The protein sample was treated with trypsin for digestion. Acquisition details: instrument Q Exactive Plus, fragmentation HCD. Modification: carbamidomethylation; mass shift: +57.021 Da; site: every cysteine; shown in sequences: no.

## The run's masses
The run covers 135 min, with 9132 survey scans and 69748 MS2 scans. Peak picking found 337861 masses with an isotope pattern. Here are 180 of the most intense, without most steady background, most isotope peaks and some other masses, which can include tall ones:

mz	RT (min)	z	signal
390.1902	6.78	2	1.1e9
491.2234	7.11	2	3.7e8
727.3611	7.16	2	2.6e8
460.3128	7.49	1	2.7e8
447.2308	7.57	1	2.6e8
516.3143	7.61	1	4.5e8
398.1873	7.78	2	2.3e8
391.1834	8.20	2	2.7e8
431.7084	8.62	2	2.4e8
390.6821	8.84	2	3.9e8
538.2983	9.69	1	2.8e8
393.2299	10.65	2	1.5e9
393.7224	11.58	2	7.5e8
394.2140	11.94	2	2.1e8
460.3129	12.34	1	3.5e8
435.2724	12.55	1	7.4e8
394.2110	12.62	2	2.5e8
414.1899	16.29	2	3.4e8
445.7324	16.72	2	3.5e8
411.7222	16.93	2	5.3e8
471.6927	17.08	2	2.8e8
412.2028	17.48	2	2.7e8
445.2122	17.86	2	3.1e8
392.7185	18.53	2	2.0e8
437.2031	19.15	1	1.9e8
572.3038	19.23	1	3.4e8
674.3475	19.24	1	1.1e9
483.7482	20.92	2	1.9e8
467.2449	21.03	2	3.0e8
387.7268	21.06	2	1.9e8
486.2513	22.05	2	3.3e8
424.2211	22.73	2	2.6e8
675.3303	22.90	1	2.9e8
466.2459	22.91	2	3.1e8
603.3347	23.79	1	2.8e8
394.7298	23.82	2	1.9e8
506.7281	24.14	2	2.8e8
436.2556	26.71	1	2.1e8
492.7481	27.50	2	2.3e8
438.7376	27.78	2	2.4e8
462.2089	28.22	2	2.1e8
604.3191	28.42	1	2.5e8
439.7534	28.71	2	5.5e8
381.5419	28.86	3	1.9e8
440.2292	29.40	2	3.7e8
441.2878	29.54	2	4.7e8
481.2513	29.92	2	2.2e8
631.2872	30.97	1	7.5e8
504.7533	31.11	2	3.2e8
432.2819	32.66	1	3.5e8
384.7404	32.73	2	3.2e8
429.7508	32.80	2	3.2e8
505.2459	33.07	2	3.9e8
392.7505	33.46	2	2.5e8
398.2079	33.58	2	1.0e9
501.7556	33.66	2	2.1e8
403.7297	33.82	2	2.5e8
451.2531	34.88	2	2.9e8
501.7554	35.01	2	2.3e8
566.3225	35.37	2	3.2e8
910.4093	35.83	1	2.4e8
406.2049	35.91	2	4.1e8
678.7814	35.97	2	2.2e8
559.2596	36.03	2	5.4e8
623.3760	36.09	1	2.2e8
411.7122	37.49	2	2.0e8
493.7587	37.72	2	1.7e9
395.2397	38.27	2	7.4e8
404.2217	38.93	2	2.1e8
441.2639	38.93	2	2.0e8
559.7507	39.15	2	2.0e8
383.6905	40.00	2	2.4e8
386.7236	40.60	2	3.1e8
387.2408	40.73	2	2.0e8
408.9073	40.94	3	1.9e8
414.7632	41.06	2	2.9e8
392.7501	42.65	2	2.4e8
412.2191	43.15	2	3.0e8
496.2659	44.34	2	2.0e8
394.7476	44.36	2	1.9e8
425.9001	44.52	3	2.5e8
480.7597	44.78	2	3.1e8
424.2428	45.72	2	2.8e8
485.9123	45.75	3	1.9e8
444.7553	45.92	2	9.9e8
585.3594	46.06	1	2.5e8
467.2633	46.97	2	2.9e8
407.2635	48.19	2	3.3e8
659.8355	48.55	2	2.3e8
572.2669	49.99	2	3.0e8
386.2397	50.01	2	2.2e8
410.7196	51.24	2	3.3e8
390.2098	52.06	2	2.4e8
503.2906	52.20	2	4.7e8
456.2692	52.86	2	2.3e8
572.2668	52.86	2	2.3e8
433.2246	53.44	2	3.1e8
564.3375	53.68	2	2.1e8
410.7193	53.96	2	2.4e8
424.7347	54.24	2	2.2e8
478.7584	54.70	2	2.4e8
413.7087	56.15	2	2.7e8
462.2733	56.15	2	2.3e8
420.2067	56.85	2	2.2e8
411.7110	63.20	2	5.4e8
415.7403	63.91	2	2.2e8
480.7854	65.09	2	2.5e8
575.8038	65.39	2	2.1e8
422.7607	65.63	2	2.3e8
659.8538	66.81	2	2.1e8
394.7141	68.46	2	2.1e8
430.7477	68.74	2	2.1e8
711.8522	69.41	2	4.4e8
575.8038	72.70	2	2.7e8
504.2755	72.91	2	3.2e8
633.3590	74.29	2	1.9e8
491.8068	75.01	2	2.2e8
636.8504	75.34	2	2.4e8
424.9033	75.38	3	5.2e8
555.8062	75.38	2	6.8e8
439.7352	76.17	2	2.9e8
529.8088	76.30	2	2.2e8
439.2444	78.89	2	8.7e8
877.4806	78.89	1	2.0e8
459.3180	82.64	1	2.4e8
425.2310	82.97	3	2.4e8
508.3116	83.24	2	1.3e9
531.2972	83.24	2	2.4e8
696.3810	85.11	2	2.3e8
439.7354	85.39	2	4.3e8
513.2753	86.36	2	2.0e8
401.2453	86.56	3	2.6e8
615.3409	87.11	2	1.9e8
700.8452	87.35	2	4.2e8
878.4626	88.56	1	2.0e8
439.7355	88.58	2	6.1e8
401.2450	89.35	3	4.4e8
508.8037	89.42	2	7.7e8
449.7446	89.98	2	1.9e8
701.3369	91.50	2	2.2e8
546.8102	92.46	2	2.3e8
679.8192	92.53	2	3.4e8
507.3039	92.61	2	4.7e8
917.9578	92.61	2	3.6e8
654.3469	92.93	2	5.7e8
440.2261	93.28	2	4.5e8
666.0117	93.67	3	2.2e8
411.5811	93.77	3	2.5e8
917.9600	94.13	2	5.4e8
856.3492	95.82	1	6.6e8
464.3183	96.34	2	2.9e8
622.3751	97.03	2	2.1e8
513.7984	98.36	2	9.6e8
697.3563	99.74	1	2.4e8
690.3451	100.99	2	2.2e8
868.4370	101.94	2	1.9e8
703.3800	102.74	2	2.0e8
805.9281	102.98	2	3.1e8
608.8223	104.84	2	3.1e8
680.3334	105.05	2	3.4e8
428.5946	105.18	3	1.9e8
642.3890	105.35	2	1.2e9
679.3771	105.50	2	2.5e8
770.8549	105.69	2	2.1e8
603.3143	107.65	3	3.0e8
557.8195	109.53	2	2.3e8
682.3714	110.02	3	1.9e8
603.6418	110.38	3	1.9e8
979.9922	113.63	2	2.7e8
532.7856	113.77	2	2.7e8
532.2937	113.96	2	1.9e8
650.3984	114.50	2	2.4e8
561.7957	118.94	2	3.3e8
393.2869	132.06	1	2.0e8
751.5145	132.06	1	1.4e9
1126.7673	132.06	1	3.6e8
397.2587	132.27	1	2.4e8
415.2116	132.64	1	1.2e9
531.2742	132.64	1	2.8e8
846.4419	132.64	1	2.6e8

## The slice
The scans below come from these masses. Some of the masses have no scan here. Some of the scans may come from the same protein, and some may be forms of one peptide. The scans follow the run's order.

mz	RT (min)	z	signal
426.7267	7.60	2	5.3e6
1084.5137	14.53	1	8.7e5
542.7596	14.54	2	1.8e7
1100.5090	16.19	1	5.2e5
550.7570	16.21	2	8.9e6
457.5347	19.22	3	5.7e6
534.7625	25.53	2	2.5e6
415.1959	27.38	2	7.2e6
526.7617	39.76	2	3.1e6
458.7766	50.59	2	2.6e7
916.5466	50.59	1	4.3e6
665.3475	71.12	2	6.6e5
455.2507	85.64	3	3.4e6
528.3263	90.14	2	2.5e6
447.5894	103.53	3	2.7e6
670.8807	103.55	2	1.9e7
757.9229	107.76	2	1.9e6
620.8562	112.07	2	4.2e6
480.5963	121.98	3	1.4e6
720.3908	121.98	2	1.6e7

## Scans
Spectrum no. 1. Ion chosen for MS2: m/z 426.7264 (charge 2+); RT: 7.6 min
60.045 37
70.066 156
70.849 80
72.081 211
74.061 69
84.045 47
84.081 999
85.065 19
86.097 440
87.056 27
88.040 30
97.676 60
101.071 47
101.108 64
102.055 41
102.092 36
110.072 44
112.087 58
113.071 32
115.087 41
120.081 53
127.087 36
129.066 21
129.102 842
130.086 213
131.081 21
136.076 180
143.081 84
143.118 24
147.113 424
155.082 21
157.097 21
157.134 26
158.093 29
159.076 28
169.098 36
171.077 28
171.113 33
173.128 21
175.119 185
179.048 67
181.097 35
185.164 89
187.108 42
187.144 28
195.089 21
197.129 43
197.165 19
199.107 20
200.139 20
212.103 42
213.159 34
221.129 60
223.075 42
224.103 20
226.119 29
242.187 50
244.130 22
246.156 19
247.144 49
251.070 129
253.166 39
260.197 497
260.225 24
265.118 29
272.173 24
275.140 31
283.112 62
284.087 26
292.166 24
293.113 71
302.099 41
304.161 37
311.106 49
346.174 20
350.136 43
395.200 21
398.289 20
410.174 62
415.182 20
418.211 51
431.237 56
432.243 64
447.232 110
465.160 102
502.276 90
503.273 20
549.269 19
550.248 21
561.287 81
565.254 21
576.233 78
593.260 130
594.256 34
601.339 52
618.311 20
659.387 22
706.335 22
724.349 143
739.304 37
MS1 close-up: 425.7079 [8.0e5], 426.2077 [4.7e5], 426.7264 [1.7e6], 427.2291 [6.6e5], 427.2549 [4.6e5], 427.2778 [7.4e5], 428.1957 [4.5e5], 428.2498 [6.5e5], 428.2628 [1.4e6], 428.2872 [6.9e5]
Possible sequences:
1. KYEGDIK, probability 95%
Matched peaks: immonium E-H2O 84.05, immonium K-NH3 84.08, immonium L/I 86.10, immonium D 88.04, a1 101.11, immonium E 102.06, y1-H2O 129.10, y1-NH3 130.09, immonium Y 136.08, y1 147.11, y2-H2O 242.19, y2 260.20, b2-NH3 275.14, int. EGD-H2O 284.09, b2 292.17, int. EGD 302.10, int. YEG 350.14, int. EGDI 415.18, p-NH3^2+ 418.21, y4 432.24, int. YEGD 465.16, y5 561.29, b5-NH3 576.23, b5 593.26, b6 706.34, y6 724.35

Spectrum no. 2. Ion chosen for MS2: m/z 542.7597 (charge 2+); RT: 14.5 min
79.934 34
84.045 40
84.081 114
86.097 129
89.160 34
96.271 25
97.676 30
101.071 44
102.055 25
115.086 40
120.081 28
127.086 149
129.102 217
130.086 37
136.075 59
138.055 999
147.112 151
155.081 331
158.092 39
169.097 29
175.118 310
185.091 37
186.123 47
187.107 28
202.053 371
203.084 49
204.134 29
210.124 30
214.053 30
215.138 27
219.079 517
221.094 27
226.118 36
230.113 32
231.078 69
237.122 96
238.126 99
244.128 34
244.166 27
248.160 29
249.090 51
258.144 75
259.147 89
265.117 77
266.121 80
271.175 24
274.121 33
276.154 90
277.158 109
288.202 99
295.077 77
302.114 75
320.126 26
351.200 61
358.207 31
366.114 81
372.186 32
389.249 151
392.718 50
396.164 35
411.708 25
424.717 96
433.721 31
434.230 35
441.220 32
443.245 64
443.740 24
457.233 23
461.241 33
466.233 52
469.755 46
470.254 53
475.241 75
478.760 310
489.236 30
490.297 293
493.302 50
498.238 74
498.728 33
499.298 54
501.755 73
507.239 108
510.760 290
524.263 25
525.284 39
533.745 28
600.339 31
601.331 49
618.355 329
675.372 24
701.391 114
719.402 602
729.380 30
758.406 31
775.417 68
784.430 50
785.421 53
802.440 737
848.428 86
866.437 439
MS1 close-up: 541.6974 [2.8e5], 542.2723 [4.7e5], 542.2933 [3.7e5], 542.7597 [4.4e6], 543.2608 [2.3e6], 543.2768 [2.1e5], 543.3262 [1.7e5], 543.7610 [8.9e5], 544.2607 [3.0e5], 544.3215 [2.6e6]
Possible sequences:
1. AM(ox)M(ox)TQTTLR, probability 99%
Matched peaks: immonium Q-NH3 84.05, immonium L/I 86.10, immonium Q 101.07, b2-CH4SO 155.08, y1-NH3 158.09, y1 175.12, b2 219.08, y2-NH3 271.18, y2 288.20, b3-CH4SO 302.11, y6-H2O^2+ 351.20, b3 366.11, y3 389.25, y7-H2O^2+ 424.72, y7^2+ 433.72, y8-CH4SO^2+ 475.24, y4 490.30, y8-H2O^2+ 498.24, y8-NH3^2+ 498.73, y8^2+ 507.24, p-CH4SO^2+ 510.76, y5-H2O 600.34, y5-NH3 601.33, y5 618.36, y6-H2O 701.39, y6 719.40, y7-CH4SO 802.44, y7-H2O 848.43, y7 866.44

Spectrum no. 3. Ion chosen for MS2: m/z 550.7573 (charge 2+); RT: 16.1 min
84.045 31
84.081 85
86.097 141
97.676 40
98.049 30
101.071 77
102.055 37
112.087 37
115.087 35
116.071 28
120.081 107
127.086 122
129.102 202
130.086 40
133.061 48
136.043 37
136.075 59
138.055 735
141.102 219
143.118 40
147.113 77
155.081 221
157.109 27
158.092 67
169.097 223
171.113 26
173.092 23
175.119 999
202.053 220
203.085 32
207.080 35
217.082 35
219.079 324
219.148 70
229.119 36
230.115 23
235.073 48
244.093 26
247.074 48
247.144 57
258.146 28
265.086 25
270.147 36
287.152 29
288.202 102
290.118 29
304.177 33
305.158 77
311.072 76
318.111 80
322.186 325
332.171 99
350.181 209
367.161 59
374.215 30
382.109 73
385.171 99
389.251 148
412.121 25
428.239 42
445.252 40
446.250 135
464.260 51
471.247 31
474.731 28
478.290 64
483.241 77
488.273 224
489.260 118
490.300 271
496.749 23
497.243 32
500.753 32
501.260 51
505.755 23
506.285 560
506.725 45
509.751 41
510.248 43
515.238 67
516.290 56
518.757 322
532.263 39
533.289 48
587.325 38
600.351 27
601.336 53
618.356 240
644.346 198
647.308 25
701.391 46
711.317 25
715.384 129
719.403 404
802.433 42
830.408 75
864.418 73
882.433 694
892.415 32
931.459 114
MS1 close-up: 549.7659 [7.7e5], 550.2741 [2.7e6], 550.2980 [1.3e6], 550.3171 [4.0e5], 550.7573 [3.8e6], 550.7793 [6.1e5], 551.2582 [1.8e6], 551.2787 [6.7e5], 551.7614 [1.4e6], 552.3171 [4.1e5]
Relative to scan 2, the neutral mass is about 16.00 Da heavier. The peaks in common include scan 2's b2, y1, y2, y3, y4, y5 and y6. Shifted by that mass, divided by the ion's charge: that scan's b3 to 382.11, y7 to 882.43, y8^2+ to 515.24.
Possible sequences:
1. AM(ox)M(diox)TQTTLR, probability 90%
Matched peaks: immonium Q-NH3 84.05, immonium L/I 86.10, immonium Q 101.07, immonium R-NH3 112.09, b2-CH4SO 155.08, y1-H2O 157.11, y1-NH3 158.09, y1 175.12, b2 219.08, y2 288.20, b3-CH4SO 318.11, b3 382.11, y3 389.25, int. M(ox)M(diox)T 412.12, y8-CH4SO^2+ 483.24, y4 490.30, y8-NH3^2+ 506.73, y8^2+ 515.24, p-CH4SO^2+ 518.76, y5 618.36, y6-H2O 701.39, y6 719.40, y7-H2O 864.42, y7 882.43

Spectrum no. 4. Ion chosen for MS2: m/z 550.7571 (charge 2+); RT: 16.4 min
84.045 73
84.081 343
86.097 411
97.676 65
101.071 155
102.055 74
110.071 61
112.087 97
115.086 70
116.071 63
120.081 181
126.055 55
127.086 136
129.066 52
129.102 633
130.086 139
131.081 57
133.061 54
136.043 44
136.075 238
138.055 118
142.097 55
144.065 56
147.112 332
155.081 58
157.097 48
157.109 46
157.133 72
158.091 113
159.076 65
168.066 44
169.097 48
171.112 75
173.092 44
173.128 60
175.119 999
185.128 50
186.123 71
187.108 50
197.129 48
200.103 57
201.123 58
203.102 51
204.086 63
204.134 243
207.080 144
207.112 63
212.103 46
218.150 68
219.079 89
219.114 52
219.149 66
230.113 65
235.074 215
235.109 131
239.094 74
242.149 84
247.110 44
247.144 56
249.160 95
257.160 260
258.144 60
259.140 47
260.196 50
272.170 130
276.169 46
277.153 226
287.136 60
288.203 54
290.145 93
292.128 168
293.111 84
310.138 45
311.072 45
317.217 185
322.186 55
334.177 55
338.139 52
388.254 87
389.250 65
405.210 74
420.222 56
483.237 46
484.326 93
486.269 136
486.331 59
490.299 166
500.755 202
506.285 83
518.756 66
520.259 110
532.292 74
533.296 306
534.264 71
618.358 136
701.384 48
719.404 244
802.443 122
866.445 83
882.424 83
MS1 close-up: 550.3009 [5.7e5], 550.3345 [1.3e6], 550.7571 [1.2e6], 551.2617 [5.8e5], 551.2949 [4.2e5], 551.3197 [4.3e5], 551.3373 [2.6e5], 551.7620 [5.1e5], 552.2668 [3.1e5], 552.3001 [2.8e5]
Same precursor as scan 3 and at about the same time. A modification may sit on another residue here, which would move the fragments between the two sites. Shared peaks include that scan's y1, y2, y3, y4, y5 and y6.
Possible sequences:
1. AM(diox)M(ox)TQTTLR, probability 85%
Matched peaks: immonium Q-NH3 84.05, immonium L/I 86.10, immonium Q 101.07, immonium R-NH3 112.09, y1-H2O 157.11, y1-NH3 158.09, y1 175.12, a2 207.08, b2 235.07, y2 288.20, y3 389.25, y4 490.30, p-CH4SO^2+ 518.76, y5 618.36, y6 719.40, y7-CH4SO 802.44, y7 866.45

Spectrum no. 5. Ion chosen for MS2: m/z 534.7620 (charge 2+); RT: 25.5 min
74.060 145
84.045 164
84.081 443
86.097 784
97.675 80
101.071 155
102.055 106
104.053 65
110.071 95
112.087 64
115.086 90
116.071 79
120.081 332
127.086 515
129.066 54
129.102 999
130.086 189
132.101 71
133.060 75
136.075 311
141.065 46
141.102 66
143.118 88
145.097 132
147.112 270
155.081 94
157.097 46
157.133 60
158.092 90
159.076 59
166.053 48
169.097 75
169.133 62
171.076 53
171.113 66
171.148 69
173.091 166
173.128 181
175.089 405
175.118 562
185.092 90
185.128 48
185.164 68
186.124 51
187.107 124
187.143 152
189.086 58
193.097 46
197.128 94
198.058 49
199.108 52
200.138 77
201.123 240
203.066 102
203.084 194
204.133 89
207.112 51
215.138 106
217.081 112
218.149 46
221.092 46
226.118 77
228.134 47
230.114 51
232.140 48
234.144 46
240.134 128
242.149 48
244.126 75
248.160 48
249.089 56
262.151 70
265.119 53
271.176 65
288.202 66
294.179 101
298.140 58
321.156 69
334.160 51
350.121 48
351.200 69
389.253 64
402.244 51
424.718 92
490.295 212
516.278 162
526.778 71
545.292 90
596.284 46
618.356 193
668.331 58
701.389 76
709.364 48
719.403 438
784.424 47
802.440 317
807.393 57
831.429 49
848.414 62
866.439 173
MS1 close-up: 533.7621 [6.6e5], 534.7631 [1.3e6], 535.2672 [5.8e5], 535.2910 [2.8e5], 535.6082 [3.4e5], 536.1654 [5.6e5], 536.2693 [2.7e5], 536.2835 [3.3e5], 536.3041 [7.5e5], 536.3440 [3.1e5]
Against scan 2, the neutral mass is about 16.00 Da lighter. Shared peaks include that scan's y1, y2, y3, y4, y5, y6 and y7. Shifted by that mass: scan 2's b2 to 203.08, b3 to 350.12.
Possible sequences:
1. AMM(ox)TQTTLR, probability 99%
Matched peaks: immonium T 74.06, immonium Q-NH3 84.05, immonium L/I 86.10, immonium Q 101.07, immonium M 104.05, immonium R-NH3 112.09, y1-NH3 158.09, a2 175.09, y1 175.12, b2 203.08, y2-NH3 271.18, y2 288.20, b3 350.12, y6-H2O^2+ 351.20, y3 389.25, y7-H2O^2+ 424.72, y4 490.30, y5 618.36, y6-H2O 701.39, y6 719.40, y7-CH4SO 802.44, y7 866.44

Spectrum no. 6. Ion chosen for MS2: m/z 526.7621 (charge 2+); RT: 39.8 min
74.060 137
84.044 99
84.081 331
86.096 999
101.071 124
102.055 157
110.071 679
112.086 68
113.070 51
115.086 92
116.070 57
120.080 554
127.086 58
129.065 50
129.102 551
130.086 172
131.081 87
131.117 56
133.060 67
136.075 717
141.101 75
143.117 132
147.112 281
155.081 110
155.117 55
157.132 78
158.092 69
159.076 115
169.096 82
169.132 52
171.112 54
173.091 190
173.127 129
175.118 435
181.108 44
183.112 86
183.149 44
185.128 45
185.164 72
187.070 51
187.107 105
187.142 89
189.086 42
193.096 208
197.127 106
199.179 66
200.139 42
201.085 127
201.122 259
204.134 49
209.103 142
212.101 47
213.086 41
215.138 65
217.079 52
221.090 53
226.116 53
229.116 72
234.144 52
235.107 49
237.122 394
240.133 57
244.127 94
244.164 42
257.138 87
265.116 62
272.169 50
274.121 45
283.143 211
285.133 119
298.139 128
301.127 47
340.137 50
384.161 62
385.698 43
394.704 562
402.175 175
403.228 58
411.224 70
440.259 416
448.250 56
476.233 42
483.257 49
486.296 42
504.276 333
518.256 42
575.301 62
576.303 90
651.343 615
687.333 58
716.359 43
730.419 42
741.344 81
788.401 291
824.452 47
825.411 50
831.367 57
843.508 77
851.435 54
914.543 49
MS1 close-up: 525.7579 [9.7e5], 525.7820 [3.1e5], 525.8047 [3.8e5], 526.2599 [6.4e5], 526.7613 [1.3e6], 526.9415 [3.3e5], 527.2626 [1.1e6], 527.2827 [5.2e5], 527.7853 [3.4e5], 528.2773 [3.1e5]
Possible sequences:
1. TYHFTVQ(deam)R, probability 98%
Matched peaks: a1 74.06, immonium H 110.07, immonium R-NH3 112.09, immonium F 120.08, immonium Y 136.08, y1-NH3 158.09, y1 175.12, a2 237.12, y4-NH3^2+ 244.13, b2 265.12, b3-H2O 384.16, y6-H2O^2+ 385.70, y6^2+ 394.70, b3 402.18, y3 403.23, y7^2+ 476.23, y4 504.28, y5 651.34, y6 788.40

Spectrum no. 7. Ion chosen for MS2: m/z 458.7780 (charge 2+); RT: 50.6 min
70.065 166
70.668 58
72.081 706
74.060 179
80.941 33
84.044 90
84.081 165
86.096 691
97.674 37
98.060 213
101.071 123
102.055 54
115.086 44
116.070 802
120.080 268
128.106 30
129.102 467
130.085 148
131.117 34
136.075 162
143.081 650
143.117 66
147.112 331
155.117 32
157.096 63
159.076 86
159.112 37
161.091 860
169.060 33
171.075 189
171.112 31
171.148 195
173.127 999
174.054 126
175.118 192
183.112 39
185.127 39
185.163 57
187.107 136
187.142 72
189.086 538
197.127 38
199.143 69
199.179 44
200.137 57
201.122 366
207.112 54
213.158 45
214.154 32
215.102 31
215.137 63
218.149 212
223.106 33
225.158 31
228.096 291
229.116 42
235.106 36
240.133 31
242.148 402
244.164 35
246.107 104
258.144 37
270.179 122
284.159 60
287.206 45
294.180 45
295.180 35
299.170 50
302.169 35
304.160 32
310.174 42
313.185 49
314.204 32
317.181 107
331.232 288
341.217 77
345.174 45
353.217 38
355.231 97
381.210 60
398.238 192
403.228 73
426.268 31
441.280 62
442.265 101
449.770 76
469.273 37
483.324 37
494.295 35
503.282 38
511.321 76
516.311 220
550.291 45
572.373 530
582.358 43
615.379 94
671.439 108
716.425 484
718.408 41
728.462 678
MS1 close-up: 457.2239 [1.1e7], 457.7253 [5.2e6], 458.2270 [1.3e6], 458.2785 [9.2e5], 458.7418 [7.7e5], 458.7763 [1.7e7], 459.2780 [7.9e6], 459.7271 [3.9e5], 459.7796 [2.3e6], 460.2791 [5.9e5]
Possible sequences:
1. TVTVLVER, probability 99%
Matched peaks: immonium V 72.08, a1 74.06, immonium E-H2O 84.04, immonium L/I 86.10, immonium E 102.06, a2 173.13, y1 175.12, b2-H2O 183.11, b2 201.12, b3-H2O 284.16, b3 302.17, y2 304.16, int. TVL 314.20, y3 403.23, p-H2O^2+ 449.77, y4 516.31, y5 615.38, y6 716.43

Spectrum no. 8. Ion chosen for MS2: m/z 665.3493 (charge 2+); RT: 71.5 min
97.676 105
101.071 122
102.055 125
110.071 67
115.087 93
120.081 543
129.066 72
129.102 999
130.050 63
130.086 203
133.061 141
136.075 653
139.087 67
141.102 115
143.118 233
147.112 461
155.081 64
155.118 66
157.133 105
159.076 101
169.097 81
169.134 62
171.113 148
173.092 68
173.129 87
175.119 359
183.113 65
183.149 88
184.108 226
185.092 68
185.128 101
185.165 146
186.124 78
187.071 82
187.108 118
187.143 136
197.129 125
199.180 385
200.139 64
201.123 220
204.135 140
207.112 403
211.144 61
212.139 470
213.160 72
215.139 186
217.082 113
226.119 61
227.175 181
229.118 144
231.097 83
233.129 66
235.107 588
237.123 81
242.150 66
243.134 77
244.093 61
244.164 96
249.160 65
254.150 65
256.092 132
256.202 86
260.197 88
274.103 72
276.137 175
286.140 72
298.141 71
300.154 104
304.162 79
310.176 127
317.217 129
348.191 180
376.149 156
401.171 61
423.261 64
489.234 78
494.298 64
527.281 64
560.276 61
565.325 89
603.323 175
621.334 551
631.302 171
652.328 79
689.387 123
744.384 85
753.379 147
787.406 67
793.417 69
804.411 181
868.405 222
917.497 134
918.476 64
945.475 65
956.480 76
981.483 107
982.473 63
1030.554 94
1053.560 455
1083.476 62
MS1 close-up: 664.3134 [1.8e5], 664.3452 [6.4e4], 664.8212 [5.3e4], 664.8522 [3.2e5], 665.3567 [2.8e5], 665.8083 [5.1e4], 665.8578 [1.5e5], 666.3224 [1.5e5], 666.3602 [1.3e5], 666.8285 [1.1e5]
Possible sequences:
1. M(ox)KPYDIAALYK via the M+1 peak, probability 80%
Matched peaks: y1-H2O 129.10, y1-NH3 130.09, immonium Y 136.08, y1 147.11, b2-CH4SO 212.14, b2 276.14, y2 310.18, y3 423.26, y4 494.30, y9^2+ 527.28, y5 565.33, y9 1053.56

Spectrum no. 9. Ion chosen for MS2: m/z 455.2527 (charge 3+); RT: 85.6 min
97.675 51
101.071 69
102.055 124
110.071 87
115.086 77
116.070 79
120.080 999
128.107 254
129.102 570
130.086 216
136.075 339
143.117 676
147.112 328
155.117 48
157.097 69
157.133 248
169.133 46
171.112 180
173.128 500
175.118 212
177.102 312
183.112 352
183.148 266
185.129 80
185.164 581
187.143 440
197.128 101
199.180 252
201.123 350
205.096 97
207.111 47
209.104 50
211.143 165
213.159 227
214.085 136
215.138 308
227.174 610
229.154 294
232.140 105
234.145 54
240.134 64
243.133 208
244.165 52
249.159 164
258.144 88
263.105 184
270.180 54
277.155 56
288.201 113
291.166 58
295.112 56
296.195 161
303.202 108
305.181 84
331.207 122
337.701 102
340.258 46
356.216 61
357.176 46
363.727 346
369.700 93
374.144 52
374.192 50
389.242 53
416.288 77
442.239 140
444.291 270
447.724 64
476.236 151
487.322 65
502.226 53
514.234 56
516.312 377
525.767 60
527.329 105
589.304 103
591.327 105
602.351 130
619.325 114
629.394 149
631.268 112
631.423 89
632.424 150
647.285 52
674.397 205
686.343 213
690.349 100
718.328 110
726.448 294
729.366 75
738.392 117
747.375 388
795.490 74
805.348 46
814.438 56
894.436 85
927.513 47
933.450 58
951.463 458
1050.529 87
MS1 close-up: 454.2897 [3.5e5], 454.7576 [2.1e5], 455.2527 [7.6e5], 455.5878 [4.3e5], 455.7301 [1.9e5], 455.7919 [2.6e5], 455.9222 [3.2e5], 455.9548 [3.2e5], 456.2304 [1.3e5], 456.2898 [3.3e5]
Possible sequences:
1. VTLVGFGTFHASK, probability 99%
Matched peaks: immonium H 110.07, immonium F 120.08, y1-H2O 129.10, y1-NH3 130.09, y1 147.11, a2 173.13, b2-H2O 183.11, b2 201.12, y2 234.15, int. LVG 270.18, b3-H2O 296.20, y3 305.18, y7^2+ 374.19, y4 442.24, y8^2+ 447.72, y9^2+ 476.24, y10^2+ 525.77, y5 589.30, y6 690.35, y7-H2O 729.37, y7 747.38, y8 894.44, y9-H2O 933.45, y9 951.46, y10 1050.53

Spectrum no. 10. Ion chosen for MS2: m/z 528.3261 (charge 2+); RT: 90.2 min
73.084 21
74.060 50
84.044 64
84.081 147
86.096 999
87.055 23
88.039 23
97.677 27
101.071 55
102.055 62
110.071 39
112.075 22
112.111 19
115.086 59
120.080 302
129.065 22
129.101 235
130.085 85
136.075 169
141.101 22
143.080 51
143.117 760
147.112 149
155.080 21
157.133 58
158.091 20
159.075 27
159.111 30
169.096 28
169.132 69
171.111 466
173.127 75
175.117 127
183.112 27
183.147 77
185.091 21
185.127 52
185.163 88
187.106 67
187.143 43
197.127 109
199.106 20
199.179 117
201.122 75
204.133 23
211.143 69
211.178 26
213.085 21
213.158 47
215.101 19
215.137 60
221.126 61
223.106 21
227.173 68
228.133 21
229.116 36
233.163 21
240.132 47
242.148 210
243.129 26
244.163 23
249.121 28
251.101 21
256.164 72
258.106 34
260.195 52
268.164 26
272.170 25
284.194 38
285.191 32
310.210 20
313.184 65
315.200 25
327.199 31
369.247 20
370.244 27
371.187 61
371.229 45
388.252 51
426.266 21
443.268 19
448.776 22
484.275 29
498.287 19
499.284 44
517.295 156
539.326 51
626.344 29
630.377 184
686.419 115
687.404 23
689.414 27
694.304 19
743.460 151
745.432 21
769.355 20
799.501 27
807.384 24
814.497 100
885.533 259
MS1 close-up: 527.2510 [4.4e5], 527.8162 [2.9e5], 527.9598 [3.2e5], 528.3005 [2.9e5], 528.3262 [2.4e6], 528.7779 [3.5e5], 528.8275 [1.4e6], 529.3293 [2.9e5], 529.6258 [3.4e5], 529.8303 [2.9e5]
Possible sequences:
1. AVAALIEQLK, probability 99%
Matched peaks: immonium E-H2O 84.04, immonium K-NH3 84.08, immonium L/I 86.10, immonium Q 101.07, immonium E 102.06, int. AA-CO 115.09, y1-H2O 129.10, y1-NH3 130.09, int. AA 143.08, a2 143.12, y1 147.11, int. AL-CO 157.13, b2 171.11, int. AL 185.13, int. LI-CO 199.18, int. LI 227.17, b3 242.15, int. AAL 256.16, int. EQ 258.11, y2 260.20, a4 285.19, b4 313.18, int. AALI 369.25, y3-H2O 370.24, int. IEQ 371.19, y3-NH3 371.23, y3 388.25, b5 426.27, y8^2+ 443.27, int. LIEQ 484.28, y4-H2O 499.28, y4 517.30, y5 630.38, y6 743.46, y7 814.50, y8 885.53

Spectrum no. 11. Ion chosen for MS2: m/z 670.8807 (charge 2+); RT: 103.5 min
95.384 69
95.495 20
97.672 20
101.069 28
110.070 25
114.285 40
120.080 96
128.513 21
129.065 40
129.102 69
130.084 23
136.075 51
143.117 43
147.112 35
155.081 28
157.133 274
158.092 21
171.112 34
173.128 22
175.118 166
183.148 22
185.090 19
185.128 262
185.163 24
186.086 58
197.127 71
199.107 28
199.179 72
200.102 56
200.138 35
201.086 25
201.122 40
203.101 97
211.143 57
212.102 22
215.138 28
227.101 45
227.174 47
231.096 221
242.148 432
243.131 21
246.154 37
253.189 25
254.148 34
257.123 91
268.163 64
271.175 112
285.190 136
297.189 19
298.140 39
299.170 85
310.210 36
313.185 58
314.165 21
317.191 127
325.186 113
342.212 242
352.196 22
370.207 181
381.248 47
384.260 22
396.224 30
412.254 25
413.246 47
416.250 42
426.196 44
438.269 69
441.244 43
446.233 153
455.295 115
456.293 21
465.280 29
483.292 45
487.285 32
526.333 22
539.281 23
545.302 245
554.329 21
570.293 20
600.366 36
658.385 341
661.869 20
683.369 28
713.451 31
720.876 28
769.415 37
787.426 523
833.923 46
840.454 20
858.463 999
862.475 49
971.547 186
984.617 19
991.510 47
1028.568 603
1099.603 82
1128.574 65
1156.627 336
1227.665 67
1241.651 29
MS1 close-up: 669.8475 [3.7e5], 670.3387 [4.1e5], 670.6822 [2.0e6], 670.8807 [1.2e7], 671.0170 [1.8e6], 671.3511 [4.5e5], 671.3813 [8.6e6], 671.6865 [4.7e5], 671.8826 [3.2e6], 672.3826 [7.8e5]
Possible sequences:
1. LAGAGLAELVEAAR, probability 99%
Matched peaks: int. AG-CO 101.07, int. AG 129.07, int. GL-CO 143.12, a2 157.13, y1-NH3 158.09, int. GL 171.11, y1 175.12, b2 185.13, int. GAG 186.09, int. AGA 200.10, int. AE 201.09, int. EL-CO 215.14, b3 242.15, int. EL 243.13, y2 246.15, int. AGAG 257.12, a4 285.19, int. GAGL 299.17, b4 313.19, y3 317.19, a5 342.21, b5-H2O 352.20, b5 370.21, y4 446.23, a6 455.30, b6-H2O 465.28, b6 483.29, a7 526.33, y5 545.30, b7 554.33, y6 658.39, p-H2O^2+ 661.87, b8 683.37, y7-H2O 769.42, y7 787.43, y8-H2O 840.45, y8 858.46, y9 971.55, y10 1028.57, y11 1099.60, y12 1156.63, y13 1227.67

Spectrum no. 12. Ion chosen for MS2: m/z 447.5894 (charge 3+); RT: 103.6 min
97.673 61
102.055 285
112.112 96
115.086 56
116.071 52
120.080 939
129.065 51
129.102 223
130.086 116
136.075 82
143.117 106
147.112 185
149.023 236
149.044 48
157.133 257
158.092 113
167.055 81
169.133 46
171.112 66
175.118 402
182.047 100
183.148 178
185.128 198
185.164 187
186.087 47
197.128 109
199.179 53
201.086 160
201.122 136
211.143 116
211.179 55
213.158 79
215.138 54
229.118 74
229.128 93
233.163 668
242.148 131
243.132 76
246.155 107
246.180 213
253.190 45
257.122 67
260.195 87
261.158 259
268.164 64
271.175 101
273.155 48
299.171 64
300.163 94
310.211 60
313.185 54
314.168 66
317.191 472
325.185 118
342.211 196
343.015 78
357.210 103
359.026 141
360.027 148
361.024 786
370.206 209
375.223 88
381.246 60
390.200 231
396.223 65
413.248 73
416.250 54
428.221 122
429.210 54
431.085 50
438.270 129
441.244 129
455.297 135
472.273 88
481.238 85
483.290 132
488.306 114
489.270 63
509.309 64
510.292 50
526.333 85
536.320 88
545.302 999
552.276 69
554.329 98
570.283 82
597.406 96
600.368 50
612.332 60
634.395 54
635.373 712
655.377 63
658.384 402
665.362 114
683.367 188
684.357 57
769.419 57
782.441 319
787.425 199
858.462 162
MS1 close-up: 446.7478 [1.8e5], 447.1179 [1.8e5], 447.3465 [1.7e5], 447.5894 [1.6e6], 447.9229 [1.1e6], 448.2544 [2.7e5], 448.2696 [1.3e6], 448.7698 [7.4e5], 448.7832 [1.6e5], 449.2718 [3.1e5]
The same neutral mass as scan 11, at another charge and at about the same time. Recurring here: that scan's b8, y1, y2, y3, y5, y6, y7 and y8.
Possible sequences:
1. LAGAGLAELVEAAR, probability 99%
Matched peaks: immonium E 102.06, a2 157.13, y1-NH3 158.09, y1 175.12, b2 185.13, int. GAG 186.09, y2-NH3 229.13, b3 242.15, y2 246.16, int. AGAG 257.12, y5^2+ 273.16, int. GAGL 299.17, y3-NH3 300.16, b4 313.19, int. LAE 314.17, y3 317.19, a5 342.21, b5 370.21, y4-H2O 428.22, y4-NH3 429.21, a6 455.30, b6 483.29, a7 526.33, b7-H2O 536.32, y5 545.30, b7 554.33, a8 655.38, y6 658.38, b8-H2O 665.36, b8 683.37, y7-H2O 769.42, y7 787.43, y8 858.46

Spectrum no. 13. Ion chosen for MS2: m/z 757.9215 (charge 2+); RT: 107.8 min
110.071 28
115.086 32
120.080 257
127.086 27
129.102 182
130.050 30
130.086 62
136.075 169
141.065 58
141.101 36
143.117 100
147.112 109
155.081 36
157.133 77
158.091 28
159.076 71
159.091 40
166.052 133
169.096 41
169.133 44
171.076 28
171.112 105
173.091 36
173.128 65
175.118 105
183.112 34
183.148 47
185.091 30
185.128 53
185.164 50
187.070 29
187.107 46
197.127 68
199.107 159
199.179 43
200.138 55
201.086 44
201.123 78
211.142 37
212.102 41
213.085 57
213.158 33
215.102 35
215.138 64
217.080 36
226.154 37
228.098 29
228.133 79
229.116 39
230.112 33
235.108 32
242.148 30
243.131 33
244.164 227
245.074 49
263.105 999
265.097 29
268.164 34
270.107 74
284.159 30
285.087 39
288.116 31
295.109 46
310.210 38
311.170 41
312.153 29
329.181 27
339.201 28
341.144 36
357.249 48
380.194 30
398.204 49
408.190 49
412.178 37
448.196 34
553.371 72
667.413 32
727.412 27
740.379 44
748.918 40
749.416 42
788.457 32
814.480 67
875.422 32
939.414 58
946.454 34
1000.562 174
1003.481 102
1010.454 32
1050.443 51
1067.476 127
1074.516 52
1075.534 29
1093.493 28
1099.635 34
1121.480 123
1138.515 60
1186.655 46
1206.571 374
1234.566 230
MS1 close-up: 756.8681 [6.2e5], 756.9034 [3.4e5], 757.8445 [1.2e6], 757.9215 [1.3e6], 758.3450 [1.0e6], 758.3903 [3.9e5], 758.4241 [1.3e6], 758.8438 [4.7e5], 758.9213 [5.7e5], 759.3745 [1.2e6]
Possible sequences:
1. VAGTSVWFNPVLPK, probability 99%
Matched peaks: immonium F 120.08, y1-H2O 129.10, y1-NH3 130.09, a2 143.12, y1 147.11, immonium W 159.09, b2 171.11, a3 200.14, int. AGT-H2O 212.10, y2-H2O 226.15, b3 228.13, int. AGT 230.11, y2 244.16, int. PVL 310.21, b4-H2O 311.17, b4 329.18, y3 357.25, b5-H2O 398.20, int. WFN 448.20, y5 553.37, y6 667.41, p-H2O^2+ 748.92, p-NH3^2+ 749.42, y7 814.48, y8 1000.56, y9 1099.64, y10 1186.66

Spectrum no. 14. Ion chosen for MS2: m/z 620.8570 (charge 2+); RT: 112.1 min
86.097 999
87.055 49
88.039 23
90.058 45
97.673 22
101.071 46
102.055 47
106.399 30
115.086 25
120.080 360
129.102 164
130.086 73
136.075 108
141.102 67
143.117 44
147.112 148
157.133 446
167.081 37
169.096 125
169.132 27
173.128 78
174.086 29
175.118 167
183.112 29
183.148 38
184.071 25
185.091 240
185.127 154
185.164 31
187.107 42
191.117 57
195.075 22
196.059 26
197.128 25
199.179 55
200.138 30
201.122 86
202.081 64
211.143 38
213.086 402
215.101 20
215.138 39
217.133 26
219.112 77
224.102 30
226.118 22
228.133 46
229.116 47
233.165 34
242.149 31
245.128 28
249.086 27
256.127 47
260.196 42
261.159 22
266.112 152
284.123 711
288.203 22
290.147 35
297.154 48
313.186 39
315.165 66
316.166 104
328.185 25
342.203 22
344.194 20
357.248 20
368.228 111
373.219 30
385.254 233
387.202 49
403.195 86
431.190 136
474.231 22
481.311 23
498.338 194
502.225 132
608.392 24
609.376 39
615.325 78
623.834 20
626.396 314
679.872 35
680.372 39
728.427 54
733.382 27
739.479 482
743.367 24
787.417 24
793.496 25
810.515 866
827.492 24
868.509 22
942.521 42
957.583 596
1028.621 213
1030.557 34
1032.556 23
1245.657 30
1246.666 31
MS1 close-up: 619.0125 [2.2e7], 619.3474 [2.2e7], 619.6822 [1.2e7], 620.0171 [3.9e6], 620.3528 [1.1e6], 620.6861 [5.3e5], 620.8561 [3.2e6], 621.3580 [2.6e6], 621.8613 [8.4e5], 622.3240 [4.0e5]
Possible sequences:
1. DPAFALQLPLR, probability 99%
Matched peaks: immonium L/I 86.10, a1 88.04, immonium Q 101.07, immonium F 120.08, int. PA-CO 141.10, int. AL-CO 157.13, int. PA 169.10, y1 175.12, int. LP-CO 183.15, a2 185.09, int. AL 185.13, int. AF-CO 191.12, b2-H2O 195.08, int. LP 211.14, b2 213.09, int. AF 219.11, int. LQ 242.15, a3 256.13, b3-H2O 266.11, b3 284.12, y2 288.20, int. AFA 290.15, int. ALQ 313.19, int. PAF 316.17, y3-NH3 368.23, y3 385.25, int. PAFA 387.20, a4 403.20, b4 431.19, a5 474.23, y4-NH3 481.31, y4 498.34, b5 502.23, y5 626.40, y6 739.48, b7 743.37, y7-NH3 793.50, y7 810.52, y8 957.58, y9 1028.62

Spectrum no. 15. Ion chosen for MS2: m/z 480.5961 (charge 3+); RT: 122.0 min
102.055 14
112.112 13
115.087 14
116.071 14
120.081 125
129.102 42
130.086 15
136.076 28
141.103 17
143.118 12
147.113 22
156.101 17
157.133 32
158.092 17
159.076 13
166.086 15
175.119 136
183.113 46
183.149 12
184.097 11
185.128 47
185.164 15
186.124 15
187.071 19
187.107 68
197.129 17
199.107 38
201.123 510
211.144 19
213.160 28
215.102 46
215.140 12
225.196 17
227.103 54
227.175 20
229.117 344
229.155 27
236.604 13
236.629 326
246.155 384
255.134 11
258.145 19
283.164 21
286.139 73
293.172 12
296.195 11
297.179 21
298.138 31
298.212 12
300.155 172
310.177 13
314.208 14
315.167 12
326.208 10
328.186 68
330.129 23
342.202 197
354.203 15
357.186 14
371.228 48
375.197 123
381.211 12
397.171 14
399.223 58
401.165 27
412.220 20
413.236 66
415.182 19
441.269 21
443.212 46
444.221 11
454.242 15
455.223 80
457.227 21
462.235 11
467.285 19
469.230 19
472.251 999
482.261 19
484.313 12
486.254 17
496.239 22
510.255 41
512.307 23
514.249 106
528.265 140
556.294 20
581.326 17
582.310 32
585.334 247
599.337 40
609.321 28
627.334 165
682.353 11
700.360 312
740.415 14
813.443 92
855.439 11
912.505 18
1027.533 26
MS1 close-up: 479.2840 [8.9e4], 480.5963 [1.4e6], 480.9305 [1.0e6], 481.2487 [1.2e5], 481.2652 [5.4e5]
Possible sequences:
1. DLLADVLDIPEAR, probability 99%
Matched peaks: immonium E 102.06, int. LA-CO 157.13, y1-NH3 158.09, int. AD-CO 159.08, y1 175.12, int. IP-CO 183.15, int. LA 185.13, int. VL-CO 185.16, int. AD 187.07, int. DV-CO 187.11, int. PE-CO 199.11, a2 201.12, int. IP 211.14, int. VL 213.16, int. DV 215.10, int. PE 227.10, int. LL 227.18, b2 229.12, y4^2+ 236.63, y2 246.16, int. ADV 286.14, y5^2+ 293.17, int. PEA 298.14, int. LLA 298.21, int. LAD 300.16, a3 314.21, int. DVL 328.19, b3 342.20, y3-H2O 357.19, y3 375.20, int. LADV 399.22, b4 413.24, int. VLDI 441.27, int. DVLD 443.21, y4-H2O 454.24, y4-NH3 455.22, y4 472.25, b5-H2O 510.26, b5 528.27, y5 585.33, a6 599.34, b6-H2O 609.32, b6 627.33, y6-H2O 682.35, y6 700.36, b7 740.42, y7 813.44, b8 855.44, y8 912.51, y9 1027.53

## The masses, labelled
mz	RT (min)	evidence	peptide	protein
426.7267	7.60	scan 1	KYEGDIK	-
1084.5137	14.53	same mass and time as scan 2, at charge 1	AM(ox)M(ox)TQTTLR	-
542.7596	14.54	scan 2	AM(ox)M(ox)TQTTLR	-
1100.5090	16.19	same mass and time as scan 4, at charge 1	AM(diox)M(ox)TQTTLR	-
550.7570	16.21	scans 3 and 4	AM(ox)M(diox)TQTTLR	-
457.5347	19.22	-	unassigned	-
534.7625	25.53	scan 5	AMM(ox)TQTTLR	-
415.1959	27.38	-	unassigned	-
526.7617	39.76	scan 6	TYHFTVQ(deam)R	-
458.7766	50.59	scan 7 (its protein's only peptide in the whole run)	TVTVLVER	CDH16 (rests on one peptide)
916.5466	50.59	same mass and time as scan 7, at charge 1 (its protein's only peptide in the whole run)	TVTVLVER	CDH16 (rests on one peptide)
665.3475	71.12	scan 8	M(ox)KPYDIAALYK via the M+1 peak (uncertain)	-
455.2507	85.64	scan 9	VTLVGFGTFHASK	-
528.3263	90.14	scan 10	AVAALIEQLK	-
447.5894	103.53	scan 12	LAGAGLAELVEAAR	-
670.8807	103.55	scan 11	LAGAGLAELVEAAR	-
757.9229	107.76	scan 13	VAGTSVWFNPVLPK	-
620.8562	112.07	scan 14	DPAFALQLPLR	-
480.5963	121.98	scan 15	DLLADVLDIPEAR	-
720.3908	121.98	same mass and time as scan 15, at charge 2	DLLADVLDIPEAR	-